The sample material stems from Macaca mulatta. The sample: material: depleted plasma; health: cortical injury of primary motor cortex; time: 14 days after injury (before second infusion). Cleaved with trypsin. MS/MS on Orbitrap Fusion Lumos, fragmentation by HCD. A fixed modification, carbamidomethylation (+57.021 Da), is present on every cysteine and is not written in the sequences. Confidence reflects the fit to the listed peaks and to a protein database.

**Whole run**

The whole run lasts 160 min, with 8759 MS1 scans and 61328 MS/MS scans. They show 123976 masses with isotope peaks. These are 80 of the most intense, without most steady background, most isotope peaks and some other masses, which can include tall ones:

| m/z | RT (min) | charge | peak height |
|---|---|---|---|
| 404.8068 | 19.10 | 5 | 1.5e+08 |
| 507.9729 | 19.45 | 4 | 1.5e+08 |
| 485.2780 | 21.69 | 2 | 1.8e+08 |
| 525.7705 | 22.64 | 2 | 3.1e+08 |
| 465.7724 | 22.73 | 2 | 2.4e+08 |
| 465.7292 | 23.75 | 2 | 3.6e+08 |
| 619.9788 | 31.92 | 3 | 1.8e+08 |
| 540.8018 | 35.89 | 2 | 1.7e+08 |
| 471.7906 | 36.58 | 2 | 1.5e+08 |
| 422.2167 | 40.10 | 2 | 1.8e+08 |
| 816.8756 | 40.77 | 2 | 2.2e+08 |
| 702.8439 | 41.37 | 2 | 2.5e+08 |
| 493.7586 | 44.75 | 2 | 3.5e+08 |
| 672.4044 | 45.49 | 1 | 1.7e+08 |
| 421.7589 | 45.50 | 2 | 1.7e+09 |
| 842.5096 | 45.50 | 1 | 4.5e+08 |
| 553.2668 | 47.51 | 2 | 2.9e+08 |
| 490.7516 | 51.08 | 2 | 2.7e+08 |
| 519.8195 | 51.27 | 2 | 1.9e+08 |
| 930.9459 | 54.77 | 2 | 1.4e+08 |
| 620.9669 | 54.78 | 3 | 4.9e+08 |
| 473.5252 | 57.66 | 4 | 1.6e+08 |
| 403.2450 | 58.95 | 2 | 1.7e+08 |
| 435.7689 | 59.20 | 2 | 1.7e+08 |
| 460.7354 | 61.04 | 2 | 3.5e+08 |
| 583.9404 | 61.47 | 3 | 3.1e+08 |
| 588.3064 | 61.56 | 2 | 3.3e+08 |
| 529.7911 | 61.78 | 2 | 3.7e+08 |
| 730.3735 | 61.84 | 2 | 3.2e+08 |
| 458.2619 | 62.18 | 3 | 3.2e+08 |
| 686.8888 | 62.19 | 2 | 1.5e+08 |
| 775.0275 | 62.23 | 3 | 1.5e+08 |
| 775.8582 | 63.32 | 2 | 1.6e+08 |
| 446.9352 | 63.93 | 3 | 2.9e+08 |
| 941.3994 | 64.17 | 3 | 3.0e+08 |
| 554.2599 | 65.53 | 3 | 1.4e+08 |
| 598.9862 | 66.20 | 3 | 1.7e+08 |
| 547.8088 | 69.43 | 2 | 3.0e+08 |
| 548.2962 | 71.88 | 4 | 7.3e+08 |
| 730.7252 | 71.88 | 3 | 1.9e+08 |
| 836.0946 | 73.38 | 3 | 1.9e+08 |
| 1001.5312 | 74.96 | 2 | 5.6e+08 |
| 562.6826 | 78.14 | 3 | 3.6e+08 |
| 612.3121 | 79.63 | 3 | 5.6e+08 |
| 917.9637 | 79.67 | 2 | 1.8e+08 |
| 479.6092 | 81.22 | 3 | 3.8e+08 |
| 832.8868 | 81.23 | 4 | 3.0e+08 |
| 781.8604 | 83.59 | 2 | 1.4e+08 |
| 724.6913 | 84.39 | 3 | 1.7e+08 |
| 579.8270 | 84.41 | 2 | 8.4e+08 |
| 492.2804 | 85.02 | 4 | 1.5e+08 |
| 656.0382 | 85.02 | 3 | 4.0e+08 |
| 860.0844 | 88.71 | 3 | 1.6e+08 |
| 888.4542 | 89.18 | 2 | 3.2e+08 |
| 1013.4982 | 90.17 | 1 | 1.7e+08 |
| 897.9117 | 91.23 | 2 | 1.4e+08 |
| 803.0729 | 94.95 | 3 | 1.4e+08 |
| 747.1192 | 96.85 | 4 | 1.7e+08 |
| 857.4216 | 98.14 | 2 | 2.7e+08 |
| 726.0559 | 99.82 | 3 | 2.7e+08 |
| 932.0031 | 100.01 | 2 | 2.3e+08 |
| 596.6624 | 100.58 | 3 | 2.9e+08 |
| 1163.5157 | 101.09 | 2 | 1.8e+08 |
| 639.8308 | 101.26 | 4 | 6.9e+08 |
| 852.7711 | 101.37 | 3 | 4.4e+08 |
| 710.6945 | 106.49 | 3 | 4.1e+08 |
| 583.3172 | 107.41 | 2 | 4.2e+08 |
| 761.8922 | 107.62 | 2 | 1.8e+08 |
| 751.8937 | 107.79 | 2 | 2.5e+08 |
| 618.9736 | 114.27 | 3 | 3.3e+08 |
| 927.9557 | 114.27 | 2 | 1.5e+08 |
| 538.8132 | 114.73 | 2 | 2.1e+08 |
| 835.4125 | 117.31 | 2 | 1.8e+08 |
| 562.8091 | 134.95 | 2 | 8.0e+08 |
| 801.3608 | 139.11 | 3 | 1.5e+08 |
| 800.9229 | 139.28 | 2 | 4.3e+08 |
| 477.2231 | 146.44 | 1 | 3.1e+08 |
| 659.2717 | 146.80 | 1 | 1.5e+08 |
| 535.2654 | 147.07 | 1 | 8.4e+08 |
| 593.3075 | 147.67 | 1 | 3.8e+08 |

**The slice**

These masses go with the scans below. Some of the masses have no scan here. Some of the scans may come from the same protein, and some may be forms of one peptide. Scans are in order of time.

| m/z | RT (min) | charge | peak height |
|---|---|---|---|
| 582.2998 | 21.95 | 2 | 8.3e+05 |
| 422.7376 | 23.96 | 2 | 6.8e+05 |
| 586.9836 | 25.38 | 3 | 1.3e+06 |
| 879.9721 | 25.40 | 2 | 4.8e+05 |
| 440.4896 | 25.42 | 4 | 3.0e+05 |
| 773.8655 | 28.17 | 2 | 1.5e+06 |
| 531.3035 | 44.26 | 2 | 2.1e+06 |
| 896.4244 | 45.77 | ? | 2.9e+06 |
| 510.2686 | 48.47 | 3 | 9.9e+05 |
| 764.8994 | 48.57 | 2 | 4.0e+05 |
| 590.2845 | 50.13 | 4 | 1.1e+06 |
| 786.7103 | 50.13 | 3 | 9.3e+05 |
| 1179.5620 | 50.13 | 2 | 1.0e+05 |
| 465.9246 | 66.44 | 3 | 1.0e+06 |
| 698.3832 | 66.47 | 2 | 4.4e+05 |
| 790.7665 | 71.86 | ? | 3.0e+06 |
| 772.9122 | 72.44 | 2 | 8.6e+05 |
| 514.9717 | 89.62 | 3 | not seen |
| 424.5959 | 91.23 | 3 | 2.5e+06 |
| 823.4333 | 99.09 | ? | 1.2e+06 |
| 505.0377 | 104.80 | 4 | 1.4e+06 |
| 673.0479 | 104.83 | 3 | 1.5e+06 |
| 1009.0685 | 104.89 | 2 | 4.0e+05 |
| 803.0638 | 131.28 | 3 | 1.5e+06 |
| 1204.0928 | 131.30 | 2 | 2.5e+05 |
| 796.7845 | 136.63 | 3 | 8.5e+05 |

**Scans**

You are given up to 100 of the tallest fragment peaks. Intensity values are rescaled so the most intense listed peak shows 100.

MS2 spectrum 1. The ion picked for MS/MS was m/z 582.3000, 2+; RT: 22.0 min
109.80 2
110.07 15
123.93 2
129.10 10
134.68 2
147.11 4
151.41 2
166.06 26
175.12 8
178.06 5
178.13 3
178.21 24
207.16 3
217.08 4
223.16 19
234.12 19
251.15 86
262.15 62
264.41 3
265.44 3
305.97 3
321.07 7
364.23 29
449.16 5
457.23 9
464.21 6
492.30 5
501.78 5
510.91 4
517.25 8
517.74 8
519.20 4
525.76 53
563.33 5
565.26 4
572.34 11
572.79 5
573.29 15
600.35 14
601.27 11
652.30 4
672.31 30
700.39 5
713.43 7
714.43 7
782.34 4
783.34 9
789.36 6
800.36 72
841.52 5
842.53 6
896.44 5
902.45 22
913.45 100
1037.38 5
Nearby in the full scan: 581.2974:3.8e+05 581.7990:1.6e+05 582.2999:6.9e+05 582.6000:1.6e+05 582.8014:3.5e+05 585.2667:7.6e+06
Candidate: IHIQAHSDSR - very high
From: Complement C3 (LOC714514, A0A1D5QCC0)
Ions assigned:
- imm(H), 110.07
- y1, 175.12
- a2, 223.16
- b2, 251.15
- y2, 262.15
- b3, 364.23
- y8²⁺, 457.23
- y4, 464.21
- b4, 492.30
- y9²⁺, 525.76
- b5, 563.33
- prec-H2O²⁺, 573.29
- y5, 601.27
- y6, 672.31
- b6, 700.39
- y7-NH3, 783.34
- y7, 800.36
- b8, 902.45
- y8, 913.45

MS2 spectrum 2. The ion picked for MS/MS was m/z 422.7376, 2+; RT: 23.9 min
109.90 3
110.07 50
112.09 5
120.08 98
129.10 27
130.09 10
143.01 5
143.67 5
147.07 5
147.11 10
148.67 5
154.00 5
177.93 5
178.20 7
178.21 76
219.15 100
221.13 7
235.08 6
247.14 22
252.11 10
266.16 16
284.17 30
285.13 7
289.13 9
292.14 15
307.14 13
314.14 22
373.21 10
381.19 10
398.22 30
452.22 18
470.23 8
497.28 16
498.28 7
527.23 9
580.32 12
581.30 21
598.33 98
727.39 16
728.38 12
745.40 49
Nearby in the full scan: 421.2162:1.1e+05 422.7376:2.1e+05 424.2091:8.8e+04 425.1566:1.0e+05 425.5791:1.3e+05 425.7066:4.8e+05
Candidate: VFTVNHK - very high
From: Complement C3 (LOC714514, A0A1D5QCC0)
Ions assigned:
- imm(H), 110.07
- imm(F), 120.08
- y1-H2O, 129.10
- y1-NH3, 130.09
- y1, 147.11
- a2, 219.15
- b2, 247.14
- internal NH, 252.11
- y2-H2O, 266.16
- y2, 284.17
- y6²⁺, 373.21
- y3-NH3, 381.19
- y3, 398.22
- internal TVNH, 452.22
- y4, 497.28
- y5-H2O, 580.32
- y5-NH3, 581.30
- y5, 598.33
- y6-H2O, 727.39
- y6, 745.40

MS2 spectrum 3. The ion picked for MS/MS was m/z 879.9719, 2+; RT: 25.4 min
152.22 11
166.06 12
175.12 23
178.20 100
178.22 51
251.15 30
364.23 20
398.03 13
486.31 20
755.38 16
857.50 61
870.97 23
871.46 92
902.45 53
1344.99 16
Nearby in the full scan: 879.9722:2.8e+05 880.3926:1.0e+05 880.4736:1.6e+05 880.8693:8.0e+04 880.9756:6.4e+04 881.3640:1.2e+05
Relative to scan 1, the neutral mass is about 595.34 Da heavier. The peaks in common include scan 1's b2, b3, b8 and y1. Shifted by that mass: that scan's y2 to 857.50 (y7 here).
Candidate: IHIQAHSDSRQPLTR - high
From: Complement C3 (LOC714514, A0A1D5QCC0)
Ions assigned:
- y1, 175.12
- b2, 251.15
- b3, 364.23
- y4, 486.31
- y7, 857.50
- prec-H2O²⁺, 870.97
- prec-NH3²⁺, 871.46
- b8, 902.45

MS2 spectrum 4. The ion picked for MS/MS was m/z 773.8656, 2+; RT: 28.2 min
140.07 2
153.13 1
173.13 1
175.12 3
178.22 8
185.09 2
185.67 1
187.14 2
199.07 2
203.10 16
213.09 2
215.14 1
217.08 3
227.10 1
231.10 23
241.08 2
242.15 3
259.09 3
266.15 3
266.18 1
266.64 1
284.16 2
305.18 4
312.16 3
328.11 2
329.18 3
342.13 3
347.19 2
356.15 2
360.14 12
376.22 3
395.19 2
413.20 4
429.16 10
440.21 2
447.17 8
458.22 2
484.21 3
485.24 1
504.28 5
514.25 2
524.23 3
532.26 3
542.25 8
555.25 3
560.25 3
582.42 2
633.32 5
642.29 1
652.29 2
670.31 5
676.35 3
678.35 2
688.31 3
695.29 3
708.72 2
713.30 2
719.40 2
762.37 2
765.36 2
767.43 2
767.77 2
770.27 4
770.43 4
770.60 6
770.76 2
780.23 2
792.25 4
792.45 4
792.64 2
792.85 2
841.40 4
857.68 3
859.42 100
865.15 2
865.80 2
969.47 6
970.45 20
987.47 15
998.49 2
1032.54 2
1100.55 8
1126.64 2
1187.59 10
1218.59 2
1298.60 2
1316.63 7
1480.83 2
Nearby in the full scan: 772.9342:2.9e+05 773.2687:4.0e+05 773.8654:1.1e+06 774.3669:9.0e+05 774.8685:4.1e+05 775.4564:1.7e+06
Candidate: TEESLQPEEQASAK - very high
From: Complement C3 (LOC714514, A0A1D5QCC0)
Ions assigned:
- internal ES-H2O, 199.07
- a2, 203.10
- b2-H2O, 213.09
- internal ES, 217.08
- internal PE, 227.10
- b2, 231.10
- internal EE-H2O, 241.08
- internal LQ, 242.15
- internal EE, 259.09
- y3, 305.18
- internal SLQ, 329.18
- b3-H2O, 342.13
- internal PEE, 356.15
- b3, 360.14
- y4, 376.22
- b4-H2O, 429.16
- b4, 447.17
- internal ESLQ, 458.22
- internal QPEE, 484.21
- y9-H2O²⁺, 485.24
- y5, 504.28
- a5, 532.26
- b5-H2O, 542.25
- b5, 560.25
- y6, 633.32
- b6-H2O, 670.31
- b6, 688.31
- y7, 762.37
- y8-H2O, 841.40
- y8, 859.42
- y9-H2O, 969.47
- y9-NH3, 970.45
- y9, 987.47
- y10, 1100.55
- y11, 1187.59
- y12, 1316.63

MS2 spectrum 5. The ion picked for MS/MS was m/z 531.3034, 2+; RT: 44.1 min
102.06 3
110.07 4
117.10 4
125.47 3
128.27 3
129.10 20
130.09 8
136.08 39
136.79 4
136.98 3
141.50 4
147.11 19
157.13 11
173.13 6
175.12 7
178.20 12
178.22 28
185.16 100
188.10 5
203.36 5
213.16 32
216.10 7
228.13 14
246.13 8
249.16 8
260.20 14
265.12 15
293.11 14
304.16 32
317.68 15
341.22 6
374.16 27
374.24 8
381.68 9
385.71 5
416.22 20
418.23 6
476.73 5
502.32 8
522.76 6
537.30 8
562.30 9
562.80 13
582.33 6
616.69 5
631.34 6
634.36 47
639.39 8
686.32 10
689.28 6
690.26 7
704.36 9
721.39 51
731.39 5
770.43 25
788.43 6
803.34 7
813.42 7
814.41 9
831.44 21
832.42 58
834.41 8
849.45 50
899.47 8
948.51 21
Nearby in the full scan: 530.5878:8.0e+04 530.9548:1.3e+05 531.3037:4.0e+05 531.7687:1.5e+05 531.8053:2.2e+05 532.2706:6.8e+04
Candidate: IVQSPYNIK - very high
From: Complement C3 (LOC714514, A0A1D5QCC0)
Ions assigned:
- y1-H2O, 129.10
- y1-NH3, 130.09
- imm(Y), 136.08
- y1, 147.11
- a2, 185.16
- internal QS-CO, 188.10
- b2, 213.16
- internal QS, 216.10
- internal VQ, 228.13
- y2, 260.20
- y5²⁺, 317.68
- b3, 341.22
- y3, 374.24
- y7-H2O²⁺, 416.22
- y4, 537.30
- y5, 634.36
- y6-NH3, 704.36
- y6, 721.39
- y7-H2O, 831.44
- y7-NH3, 832.42
- y7, 849.45
- y8, 948.51
Likely interfering peptide: YEMHELLK (2+), giving b2 293.11, y4 502.32, y5 639.39, y6 770.43, b6 803.34, y7 899.47

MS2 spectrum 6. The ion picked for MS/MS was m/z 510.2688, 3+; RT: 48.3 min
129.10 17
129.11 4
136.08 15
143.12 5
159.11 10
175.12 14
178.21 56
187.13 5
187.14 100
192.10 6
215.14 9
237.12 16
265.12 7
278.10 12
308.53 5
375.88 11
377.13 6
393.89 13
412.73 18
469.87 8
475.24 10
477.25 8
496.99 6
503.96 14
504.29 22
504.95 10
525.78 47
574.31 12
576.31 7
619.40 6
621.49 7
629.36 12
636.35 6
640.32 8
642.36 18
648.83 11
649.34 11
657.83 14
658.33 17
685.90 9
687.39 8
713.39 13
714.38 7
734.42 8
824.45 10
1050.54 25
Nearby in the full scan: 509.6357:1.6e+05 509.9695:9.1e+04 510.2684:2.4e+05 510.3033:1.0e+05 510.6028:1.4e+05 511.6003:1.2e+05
Candidate: TIYTPEHLVHYR - very high
From: Complement C3 (LOC714514, A0A1D5QCC0)
Ions assigned:
- imm(R), 129.11
- imm(Y), 136.08
- y1, 175.12
- a2, 187.14
- b2, 215.14
- internal YT-CO, 237.12
- internal YT, 265.12
- y6²⁺, 412.73
- y3, 475.24
- y7²⁺, 477.25
- y8²⁺, 525.78
- y4, 574.31
- b5, 576.31
- y10-H2O²⁺, 648.83
- y10-H2O²⁺ iso1, 649.34
- y10²⁺, 657.83
- y5, 687.39
- y11²⁺, 714.38
- y6, 824.45
- y8, 1050.54

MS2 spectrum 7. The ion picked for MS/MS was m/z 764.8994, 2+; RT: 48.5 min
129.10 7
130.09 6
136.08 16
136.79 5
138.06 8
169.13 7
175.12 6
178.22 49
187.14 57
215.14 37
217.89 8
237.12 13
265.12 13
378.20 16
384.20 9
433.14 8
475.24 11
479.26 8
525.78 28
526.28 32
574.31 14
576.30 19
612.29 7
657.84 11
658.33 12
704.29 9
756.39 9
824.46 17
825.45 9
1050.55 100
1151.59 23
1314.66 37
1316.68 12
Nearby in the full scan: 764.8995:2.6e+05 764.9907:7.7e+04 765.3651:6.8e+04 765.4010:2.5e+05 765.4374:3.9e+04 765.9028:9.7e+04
Same neutral mass as scan 6, in a different charge state and at about the same time. Shared peaks include scan 6's b5, y1, y3, y4, y6, y8, y8²⁺ and y10²⁺.
Candidate: TIYTPEHLVHYR - very high
From: Complement C3 (LOC714514, A0A1D5QCC0)
Ions assigned:
- imm(Y), 136.08
- y1, 175.12
- a2, 187.14
- b2, 215.14
- internal YT-CO, 237.12
- internal YT, 265.12
- b3, 378.20
- y3, 475.24
- b4, 479.26
- y8²⁺, 525.78
- y8²⁺ iso1, 526.28
- y4, 574.31
- b5, 576.30
- y10²⁺, 657.84
- prec-NH3²⁺, 756.39
- y6, 824.46
- y8, 1050.55
- y9, 1151.59
- y10, 1314.66

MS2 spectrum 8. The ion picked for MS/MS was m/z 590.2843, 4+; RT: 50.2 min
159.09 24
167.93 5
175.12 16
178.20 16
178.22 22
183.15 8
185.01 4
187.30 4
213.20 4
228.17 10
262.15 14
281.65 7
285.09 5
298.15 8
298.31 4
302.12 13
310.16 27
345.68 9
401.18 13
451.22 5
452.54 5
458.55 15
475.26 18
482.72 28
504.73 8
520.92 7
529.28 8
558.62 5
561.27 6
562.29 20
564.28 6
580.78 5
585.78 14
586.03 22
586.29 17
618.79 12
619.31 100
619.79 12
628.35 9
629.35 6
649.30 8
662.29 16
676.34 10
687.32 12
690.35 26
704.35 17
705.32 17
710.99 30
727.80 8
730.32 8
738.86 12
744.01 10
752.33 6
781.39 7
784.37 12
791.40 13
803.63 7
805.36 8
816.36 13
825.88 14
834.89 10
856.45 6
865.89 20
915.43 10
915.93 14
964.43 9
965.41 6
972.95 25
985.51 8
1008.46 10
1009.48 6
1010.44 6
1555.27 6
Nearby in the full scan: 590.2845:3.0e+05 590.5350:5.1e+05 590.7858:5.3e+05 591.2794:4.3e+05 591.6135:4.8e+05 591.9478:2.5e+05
Candidate: KVWDVVEEHDIGCTAGSGKDR - very high
From: Complement C3 (LOC714514, A0A1D5QCC0)
Ions assigned:
- y4³⁺, 159.09
- y1, 175.12
- b2, 228.17
- y5²⁺, 281.65
- internal WD, 302.12
- y6²⁺, 310.16
- y7²⁺, 345.68
- internal VWD, 401.18
- y13³⁺, 458.55
- y4, 475.26
- y10²⁺, 504.73
- b4, 529.28
- y11²⁺, 561.27
- y5, 562.29
- prec-H2O⁴⁺, 585.78
- prec-NH3⁴⁺, 586.03
- prec-NH3⁴⁺ iso1, 586.29
- y12²⁺, 618.79
- y6, 619.31
- b5, 628.35
- y13²⁺, 687.32
- y7, 690.35
- b12²⁺, 704.35
- y19³⁺, 710.99
- y20³⁺, 744.01
- b13²⁺, 784.37
- y8, 791.40
- y15²⁺, 816.36
- b14-H2O²⁺, 825.88
- b14²⁺, 834.89
- b7, 856.45
- y16²⁺, 865.89
- y17²⁺, 915.43
- y17²⁺ iso1, 915.93
- y18-NH3²⁺, 964.43
- y18²⁺, 972.95
- b8, 985.51
- y10, 1008.46

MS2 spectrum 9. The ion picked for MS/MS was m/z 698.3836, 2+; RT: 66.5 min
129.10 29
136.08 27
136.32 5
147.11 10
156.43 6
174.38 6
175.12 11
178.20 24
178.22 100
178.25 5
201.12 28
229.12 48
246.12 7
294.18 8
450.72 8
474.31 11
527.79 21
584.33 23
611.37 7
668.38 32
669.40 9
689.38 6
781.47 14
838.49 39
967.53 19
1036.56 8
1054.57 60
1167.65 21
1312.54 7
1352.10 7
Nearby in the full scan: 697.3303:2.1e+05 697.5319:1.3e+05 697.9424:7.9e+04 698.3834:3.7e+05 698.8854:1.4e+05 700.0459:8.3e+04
Candidate: VEISEGLGHVSLR - very high
From: Complement C3 (LOC714514, A0A1D5QCC0)
Ions assigned:
- y1, 175.12
- a2, 201.12
- b2, 229.12
- y4, 474.31
- y10²⁺, 527.79
- y11²⁺, 584.33
- y5, 611.37
- y6, 668.38
- prec-H2O²⁺, 689.38
- y7, 781.47
- y8, 838.49
- y9, 967.53
- y10-H2O, 1036.56
- y10, 1054.57
- y11, 1167.65

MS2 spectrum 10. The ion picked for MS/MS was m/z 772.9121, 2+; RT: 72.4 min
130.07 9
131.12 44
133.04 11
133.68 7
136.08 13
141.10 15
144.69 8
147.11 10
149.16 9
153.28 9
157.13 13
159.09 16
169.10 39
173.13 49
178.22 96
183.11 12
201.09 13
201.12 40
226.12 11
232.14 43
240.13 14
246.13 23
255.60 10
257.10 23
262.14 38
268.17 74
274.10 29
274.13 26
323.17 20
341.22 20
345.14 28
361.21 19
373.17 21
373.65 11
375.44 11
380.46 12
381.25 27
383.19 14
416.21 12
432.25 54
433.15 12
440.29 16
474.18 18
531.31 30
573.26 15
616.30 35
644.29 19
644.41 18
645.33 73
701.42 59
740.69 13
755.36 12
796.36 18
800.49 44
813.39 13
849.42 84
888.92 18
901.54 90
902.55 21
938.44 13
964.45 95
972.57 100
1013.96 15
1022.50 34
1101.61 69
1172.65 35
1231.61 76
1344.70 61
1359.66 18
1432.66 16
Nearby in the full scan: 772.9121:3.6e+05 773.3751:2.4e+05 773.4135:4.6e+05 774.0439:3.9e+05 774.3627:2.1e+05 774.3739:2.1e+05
Candidate: VTGDAEATVGLVAVDK - very high
From: Complement C3 (LOC714514, A0A1D5QCC0)
Ions assigned:
- y1, 147.11
- a2, 173.13
- b2-H2O, 183.11
- b2, 201.12
- b3-H2O, 240.13
- y2, 262.14
- internal GLVA, 341.22
- internal TGDA, 345.14
- y3, 361.21
- b4, 373.17
- y4, 432.25
- y5, 531.31
- b6, 573.26
- b7, 644.29
- y6, 644.41
- y7, 701.42
- y8, 800.49
- y9, 901.54
- y10, 972.57
- y11, 1101.61
- y12, 1172.65
- y14, 1344.70

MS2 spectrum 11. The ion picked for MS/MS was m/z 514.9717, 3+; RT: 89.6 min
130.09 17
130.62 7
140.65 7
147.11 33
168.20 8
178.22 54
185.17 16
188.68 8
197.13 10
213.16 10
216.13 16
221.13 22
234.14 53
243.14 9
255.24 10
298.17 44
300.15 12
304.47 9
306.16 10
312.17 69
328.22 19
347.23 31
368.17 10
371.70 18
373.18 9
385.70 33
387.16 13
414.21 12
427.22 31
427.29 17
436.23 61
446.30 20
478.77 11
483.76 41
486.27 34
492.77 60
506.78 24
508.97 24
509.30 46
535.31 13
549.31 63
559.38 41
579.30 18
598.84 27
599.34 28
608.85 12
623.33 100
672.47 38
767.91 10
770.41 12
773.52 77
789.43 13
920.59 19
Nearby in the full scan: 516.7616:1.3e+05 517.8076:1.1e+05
Candidate: DRITHFTILVLSK - very high
From: Complement C3 (LOC714514, A0A1D5QCC0)
Ions assigned:
- y1-NH3, 130.09
- y1, 147.11
- internal LV-CO, 185.17
- internal LV, 213.16
- y2-H2O, 216.13
- y2, 234.14
- b5²⁺, 312.17
- y6-NH3²⁺, 328.22
- y3, 347.23
- b6²⁺, 385.70
- b7-H2O²⁺, 427.22
- b7²⁺, 436.23
- y4, 446.30
- b8-H2O²⁺, 483.76
- b4, 486.27
- b8²⁺, 492.77
- prec-H2O³⁺, 508.97
- prec-NH3³⁺, 509.30
- b9²⁺, 549.31
- y5, 559.38
- b10²⁺, 598.84
- b10²⁺ iso1, 599.34
- b5, 623.33
- y6, 672.47
- y7, 773.52
- y8, 920.59

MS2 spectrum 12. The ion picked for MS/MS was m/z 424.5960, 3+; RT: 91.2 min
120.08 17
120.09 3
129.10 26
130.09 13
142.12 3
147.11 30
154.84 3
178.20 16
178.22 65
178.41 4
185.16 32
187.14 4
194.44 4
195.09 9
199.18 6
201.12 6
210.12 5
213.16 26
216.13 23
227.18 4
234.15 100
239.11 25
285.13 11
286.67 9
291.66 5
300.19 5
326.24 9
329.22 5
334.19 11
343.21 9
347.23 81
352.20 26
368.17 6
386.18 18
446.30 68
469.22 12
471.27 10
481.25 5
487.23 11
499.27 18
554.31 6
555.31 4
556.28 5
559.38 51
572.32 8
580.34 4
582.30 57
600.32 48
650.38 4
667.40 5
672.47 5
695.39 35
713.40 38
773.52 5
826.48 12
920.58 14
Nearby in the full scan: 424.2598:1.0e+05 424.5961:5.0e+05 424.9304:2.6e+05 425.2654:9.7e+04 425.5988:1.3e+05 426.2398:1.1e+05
Compared with scan 11, this peptide measures about 271.13 Da lighter. Shared peaks include scan 11's y1, y2, y3, y4, y5, y6, y7 and y8. Moved by the same mass: that scan's b5 to 352.20 (b3 here).
Candidate: ITHFTILVLSK - very high
From: Complement C3 (LOC714514, A0A1D5QCC0)
Ions assigned:
- imm(F), 120.08
- y1-H2O, 129.10
- y1-NH3, 130.09
- y1, 147.11
- internal LV-CO, 185.16
- a2, 187.14
- internal IL-CO, 199.18
- internal LS, 201.12
- internal LV, 213.16
- y2-H2O, 216.13
- internal IL, 227.18
- y2, 234.15
- internal TH, 239.11
- internal HF, 285.13
- b5-H2O²⁺, 291.66
- internal VLS, 300.19
- internal ILV, 326.24
- y3-H2O, 329.22
- b3-H2O, 334.19
- y3, 347.23
- b3, 352.20
- internal THF-H2O, 368.17
- internal THF, 386.18
- y4, 446.30
- a4, 471.27
- b4-H2O, 481.25
- internal THFT, 487.23
- b4, 499.27
- y5, 559.38
- a5, 572.32
- b5-H2O, 582.30
- b5, 600.32
- y6, 672.47
- b6-H2O, 695.39
- b6, 713.40
- y7, 773.52
- b7, 826.48
- y8, 920.58

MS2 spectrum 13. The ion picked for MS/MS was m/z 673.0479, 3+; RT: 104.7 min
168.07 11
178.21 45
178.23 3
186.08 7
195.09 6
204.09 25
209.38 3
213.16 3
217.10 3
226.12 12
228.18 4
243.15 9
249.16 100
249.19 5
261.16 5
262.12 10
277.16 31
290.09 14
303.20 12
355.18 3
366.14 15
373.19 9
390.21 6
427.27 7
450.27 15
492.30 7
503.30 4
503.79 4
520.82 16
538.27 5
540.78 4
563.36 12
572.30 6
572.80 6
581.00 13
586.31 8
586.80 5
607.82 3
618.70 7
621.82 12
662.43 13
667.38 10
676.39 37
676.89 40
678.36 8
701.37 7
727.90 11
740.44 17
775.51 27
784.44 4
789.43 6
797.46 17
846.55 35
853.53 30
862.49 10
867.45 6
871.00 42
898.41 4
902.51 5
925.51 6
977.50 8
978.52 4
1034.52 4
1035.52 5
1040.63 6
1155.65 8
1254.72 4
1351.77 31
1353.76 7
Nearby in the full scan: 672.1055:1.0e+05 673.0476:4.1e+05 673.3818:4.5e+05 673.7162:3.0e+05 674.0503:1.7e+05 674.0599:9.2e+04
Candidate: YIFNKPVDGHALVIFGVK - very high
From: Complement C3 (LOC714514, A0A1D5QCC0)
Ions assigned:
- internal GH, 195.09
- internal LV, 213.16
- internal NK, 243.15
- a2, 249.16
- internal IF, 261.16
- internal FN, 262.12
- b2, 277.16
- y3, 303.20
- internal FNK, 390.21
- y4, 450.27
- y9²⁺, 492.30
- internal IFNK, 503.30
- y10²⁺, 520.82
- b4, 538.27
- y5, 563.36
- y16³⁺, 581.00
- b10²⁺, 586.31
- y17³⁺, 618.70
- b11²⁺, 621.82
- y6, 662.43
- prec-NH3³⁺, 667.38
- y13²⁺, 676.39
- y13²⁺ iso1, 676.89
- b12²⁺, 678.36
- b13²⁺, 727.90
- y14²⁺, 740.44
- y7, 775.51
- b14²⁺, 784.44
- y15²⁺, 797.46
- y8, 846.55
- b7, 862.49
- y16²⁺, 871.00
- b8, 977.50
- b9, 1034.52
- b9 iso1, 1035.52
- y10, 1040.63
- y11, 1155.65
- y12, 1254.72
- y13, 1351.77

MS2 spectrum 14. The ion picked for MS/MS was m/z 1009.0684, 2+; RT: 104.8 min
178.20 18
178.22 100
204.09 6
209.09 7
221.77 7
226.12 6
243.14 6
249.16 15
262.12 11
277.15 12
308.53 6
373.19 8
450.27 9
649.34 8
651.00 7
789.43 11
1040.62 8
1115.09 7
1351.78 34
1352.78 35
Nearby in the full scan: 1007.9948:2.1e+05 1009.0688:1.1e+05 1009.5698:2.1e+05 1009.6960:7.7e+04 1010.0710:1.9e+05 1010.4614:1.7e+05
Same neutral mass as scan 13, in a different charge state and at about the same time. Recurring here: that scan's b2, y4, y10 and y13.
Candidate: YIFNKPVDGHALVIFGVK - low
From: Complement C3 (LOC714514, A0A1D5QCC0), if the peptide is right
Ions assigned:
- a2, 249.16
- b2, 277.15
- y4, 450.27
- b5-NH3, 649.34
- y10, 1040.62
- y13, 1351.78
- y13 iso1, 1352.78

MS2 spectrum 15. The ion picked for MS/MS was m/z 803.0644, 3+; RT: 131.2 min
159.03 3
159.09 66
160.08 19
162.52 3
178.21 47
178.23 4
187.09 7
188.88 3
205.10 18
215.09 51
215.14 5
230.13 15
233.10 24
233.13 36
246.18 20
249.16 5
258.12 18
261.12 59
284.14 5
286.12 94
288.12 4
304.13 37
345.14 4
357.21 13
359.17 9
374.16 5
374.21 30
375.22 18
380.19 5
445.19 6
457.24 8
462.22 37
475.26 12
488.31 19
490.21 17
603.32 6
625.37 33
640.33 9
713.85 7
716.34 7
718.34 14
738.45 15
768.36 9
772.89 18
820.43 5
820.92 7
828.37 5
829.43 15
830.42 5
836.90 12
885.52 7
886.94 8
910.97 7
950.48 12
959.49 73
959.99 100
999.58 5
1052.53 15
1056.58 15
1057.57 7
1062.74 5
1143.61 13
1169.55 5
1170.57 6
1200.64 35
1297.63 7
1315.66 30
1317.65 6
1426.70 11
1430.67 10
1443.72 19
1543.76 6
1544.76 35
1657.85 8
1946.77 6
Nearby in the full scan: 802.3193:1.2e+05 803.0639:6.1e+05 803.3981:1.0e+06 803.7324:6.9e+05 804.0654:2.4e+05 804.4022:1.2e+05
Candidate: MTAWPYLTQDGSGNFLHIEVK - very high
From: Complement C3 (LOC714514, A0A1D5QCC0)
Ions assigned:
- imm(W), 159.09
- a2, 205.10
- b2-H2O, 215.09
- internal LT, 215.14
- internal AW-CO, 230.13
- b2, 233.10
- internal PY-CO, 233.13
- y2, 246.18
- internal AW, 258.12
- internal PY, 261.12
- internal WP, 284.14
- b3-H2O, 286.12
- b3, 304.13
- internal TQD, 345.14
- y3-H2O, 357.21
- internal TAW, 359.17
- internal PYL, 374.21
- y3, 375.22
- internal HIE, 380.19
- a4, 462.22
- internal PYLT, 475.26
- y4, 488.31
- b4, 490.21
- internal PYLTQ, 603.32
- y5, 625.37
- y13-NH3²⁺, 713.85
- internal PYLTQD, 718.34
- y6, 738.45
- y14²⁺, 772.89
- y15-H2O²⁺, 820.43
- y15-NH3²⁺, 820.92
- y15²⁺, 829.43
- y7, 885.52
- y16²⁺, 910.97
- y17-H2O²⁺, 950.48
- y17²⁺, 959.49
- y17²⁺ iso1, 959.99
- y8, 999.58
- y18²⁺, 1052.53
- y9, 1056.58
- y10, 1143.61
- y11, 1200.64
- y12, 1315.66
- y13-NH3, 1426.70
- y13, 1443.72
- y14, 1544.76
- y15, 1657.85

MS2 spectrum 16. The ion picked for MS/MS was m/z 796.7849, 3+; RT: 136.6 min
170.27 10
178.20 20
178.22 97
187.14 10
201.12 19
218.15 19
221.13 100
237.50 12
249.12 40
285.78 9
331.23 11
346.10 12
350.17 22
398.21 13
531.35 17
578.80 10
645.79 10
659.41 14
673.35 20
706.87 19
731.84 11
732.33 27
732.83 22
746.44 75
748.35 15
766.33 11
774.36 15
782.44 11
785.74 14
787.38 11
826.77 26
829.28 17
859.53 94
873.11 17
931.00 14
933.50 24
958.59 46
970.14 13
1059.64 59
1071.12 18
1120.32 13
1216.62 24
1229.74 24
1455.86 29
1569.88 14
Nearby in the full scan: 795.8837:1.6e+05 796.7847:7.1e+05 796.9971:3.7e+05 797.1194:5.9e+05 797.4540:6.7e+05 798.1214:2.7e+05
Candidate: TFTLDIKNPEGITVISQSLIAK - very high
From: Complement C3 (LOC714514, A0A1D5QCC0)
Ions assigned:
- y2-NH3, 201.12
- y2, 218.15
- a2, 221.13
- b2, 249.12
- y3, 331.23
- b3, 350.17
- y5, 531.35
- y6, 659.41
- b6-H2O, 673.35
- b13-H2O²⁺, 706.87
- y7, 746.44
- y8, 859.53
- b8, 933.50
- y9, 958.59
- y10, 1059.64
- b11, 1216.62
- y12, 1229.74
- y14, 1455.86
- y15, 1569.88

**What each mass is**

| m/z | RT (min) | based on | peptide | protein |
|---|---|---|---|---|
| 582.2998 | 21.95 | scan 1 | IHIQAHSDSR | Complement C3 (A0A1D5QCC0) |
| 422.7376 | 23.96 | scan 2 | VFTVNHK | Complement C3 (A0A1D5QCC0) |
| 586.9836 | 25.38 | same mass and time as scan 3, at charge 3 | IHIQAHSDSRQPLTR | Complement C3 (A0A1D5QCC0) |
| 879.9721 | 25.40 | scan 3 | IHIQAHSDSRQPLTR | Complement C3 (A0A1D5QCC0) |
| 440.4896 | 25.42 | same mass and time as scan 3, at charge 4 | IHIQAHSDSRQPLTR | Complement C3 (A0A1D5QCC0) |
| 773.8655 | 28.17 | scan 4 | TEESLQPEEQASAK | Complement C3 (A0A1D5QCC0) |
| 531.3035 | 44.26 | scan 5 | IVQSPYNIK | Complement C3 (A0A1D5QCC0) |
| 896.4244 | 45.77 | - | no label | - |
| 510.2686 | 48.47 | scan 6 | TIYTPEHLVHYR | Complement C3 (A0A1D5QCC0) |
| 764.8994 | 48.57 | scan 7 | TIYTPEHLVHYR | Complement C3 (A0A1D5QCC0) |
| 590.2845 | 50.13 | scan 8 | KVWDVVEEHDIGCTAGSGKDR | Complement C3 (A0A1D5QCC0) |
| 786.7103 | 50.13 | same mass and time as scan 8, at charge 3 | KVWDVVEEHDIGCTAGSGKDR | Complement C3 (A0A1D5QCC0) |
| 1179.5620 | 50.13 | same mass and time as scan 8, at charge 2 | KVWDVVEEHDIGCTAGSGKDR | Complement C3 (A0A1D5QCC0) |
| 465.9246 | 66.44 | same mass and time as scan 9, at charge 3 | VEISEGLGHVSLR | Complement C3 (A0A1D5QCC0) |
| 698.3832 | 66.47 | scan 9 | VEISEGLGHVSLR | Complement C3 (A0A1D5QCC0) |
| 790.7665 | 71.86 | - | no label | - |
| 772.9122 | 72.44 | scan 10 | VTGDAEATVGLVAVDK | Complement C3 (A0A1D5QCC0) |
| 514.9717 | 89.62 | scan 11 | DRITHFTILVLSK | Complement C3 (A0A1D5QCC0) |
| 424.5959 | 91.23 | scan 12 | ITHFTILVLSK | Complement C3 (A0A1D5QCC0) |
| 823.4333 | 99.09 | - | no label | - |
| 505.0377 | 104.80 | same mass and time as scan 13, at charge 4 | YIFNKPVDGHALVIFGVK | Complement C3 (A0A1D5QCC0) |
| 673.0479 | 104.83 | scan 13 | YIFNKPVDGHALVIFGVK | Complement C3 (A0A1D5QCC0) |
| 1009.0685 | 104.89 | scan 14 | YIFNKPVDGHALVIFGVK (uncertain) | Complement C3 (A0A1D5QCC0), if the peptide is right |
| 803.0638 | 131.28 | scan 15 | MTAWPYLTQDGSGNFLHIEVK | Complement C3 (A0A1D5QCC0) |
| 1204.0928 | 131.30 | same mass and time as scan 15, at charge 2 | MTAWPYLTQDGSGNFLHIEVK | Complement C3 (A0A1D5QCC0) |
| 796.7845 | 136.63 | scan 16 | TFTLDIKNPEGITVISQSLIAK | Complement C3 (A0A1D5QCC0) |

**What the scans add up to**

- Scans 1, 2, 3, 4, 5, 6, 7, 8, 9, 10, 11, 12, 13, 15 and 16: 14 peptides of Complement C3 (LOC714514, A0A1D5QCC0). These scans cover residues 130-144, 233-251, 258-279, 352-369, 384-396, 439-447, 514-548, 573-585, 675-690 and 705-725 of its 1747 residues. Scan 14 may belong here too.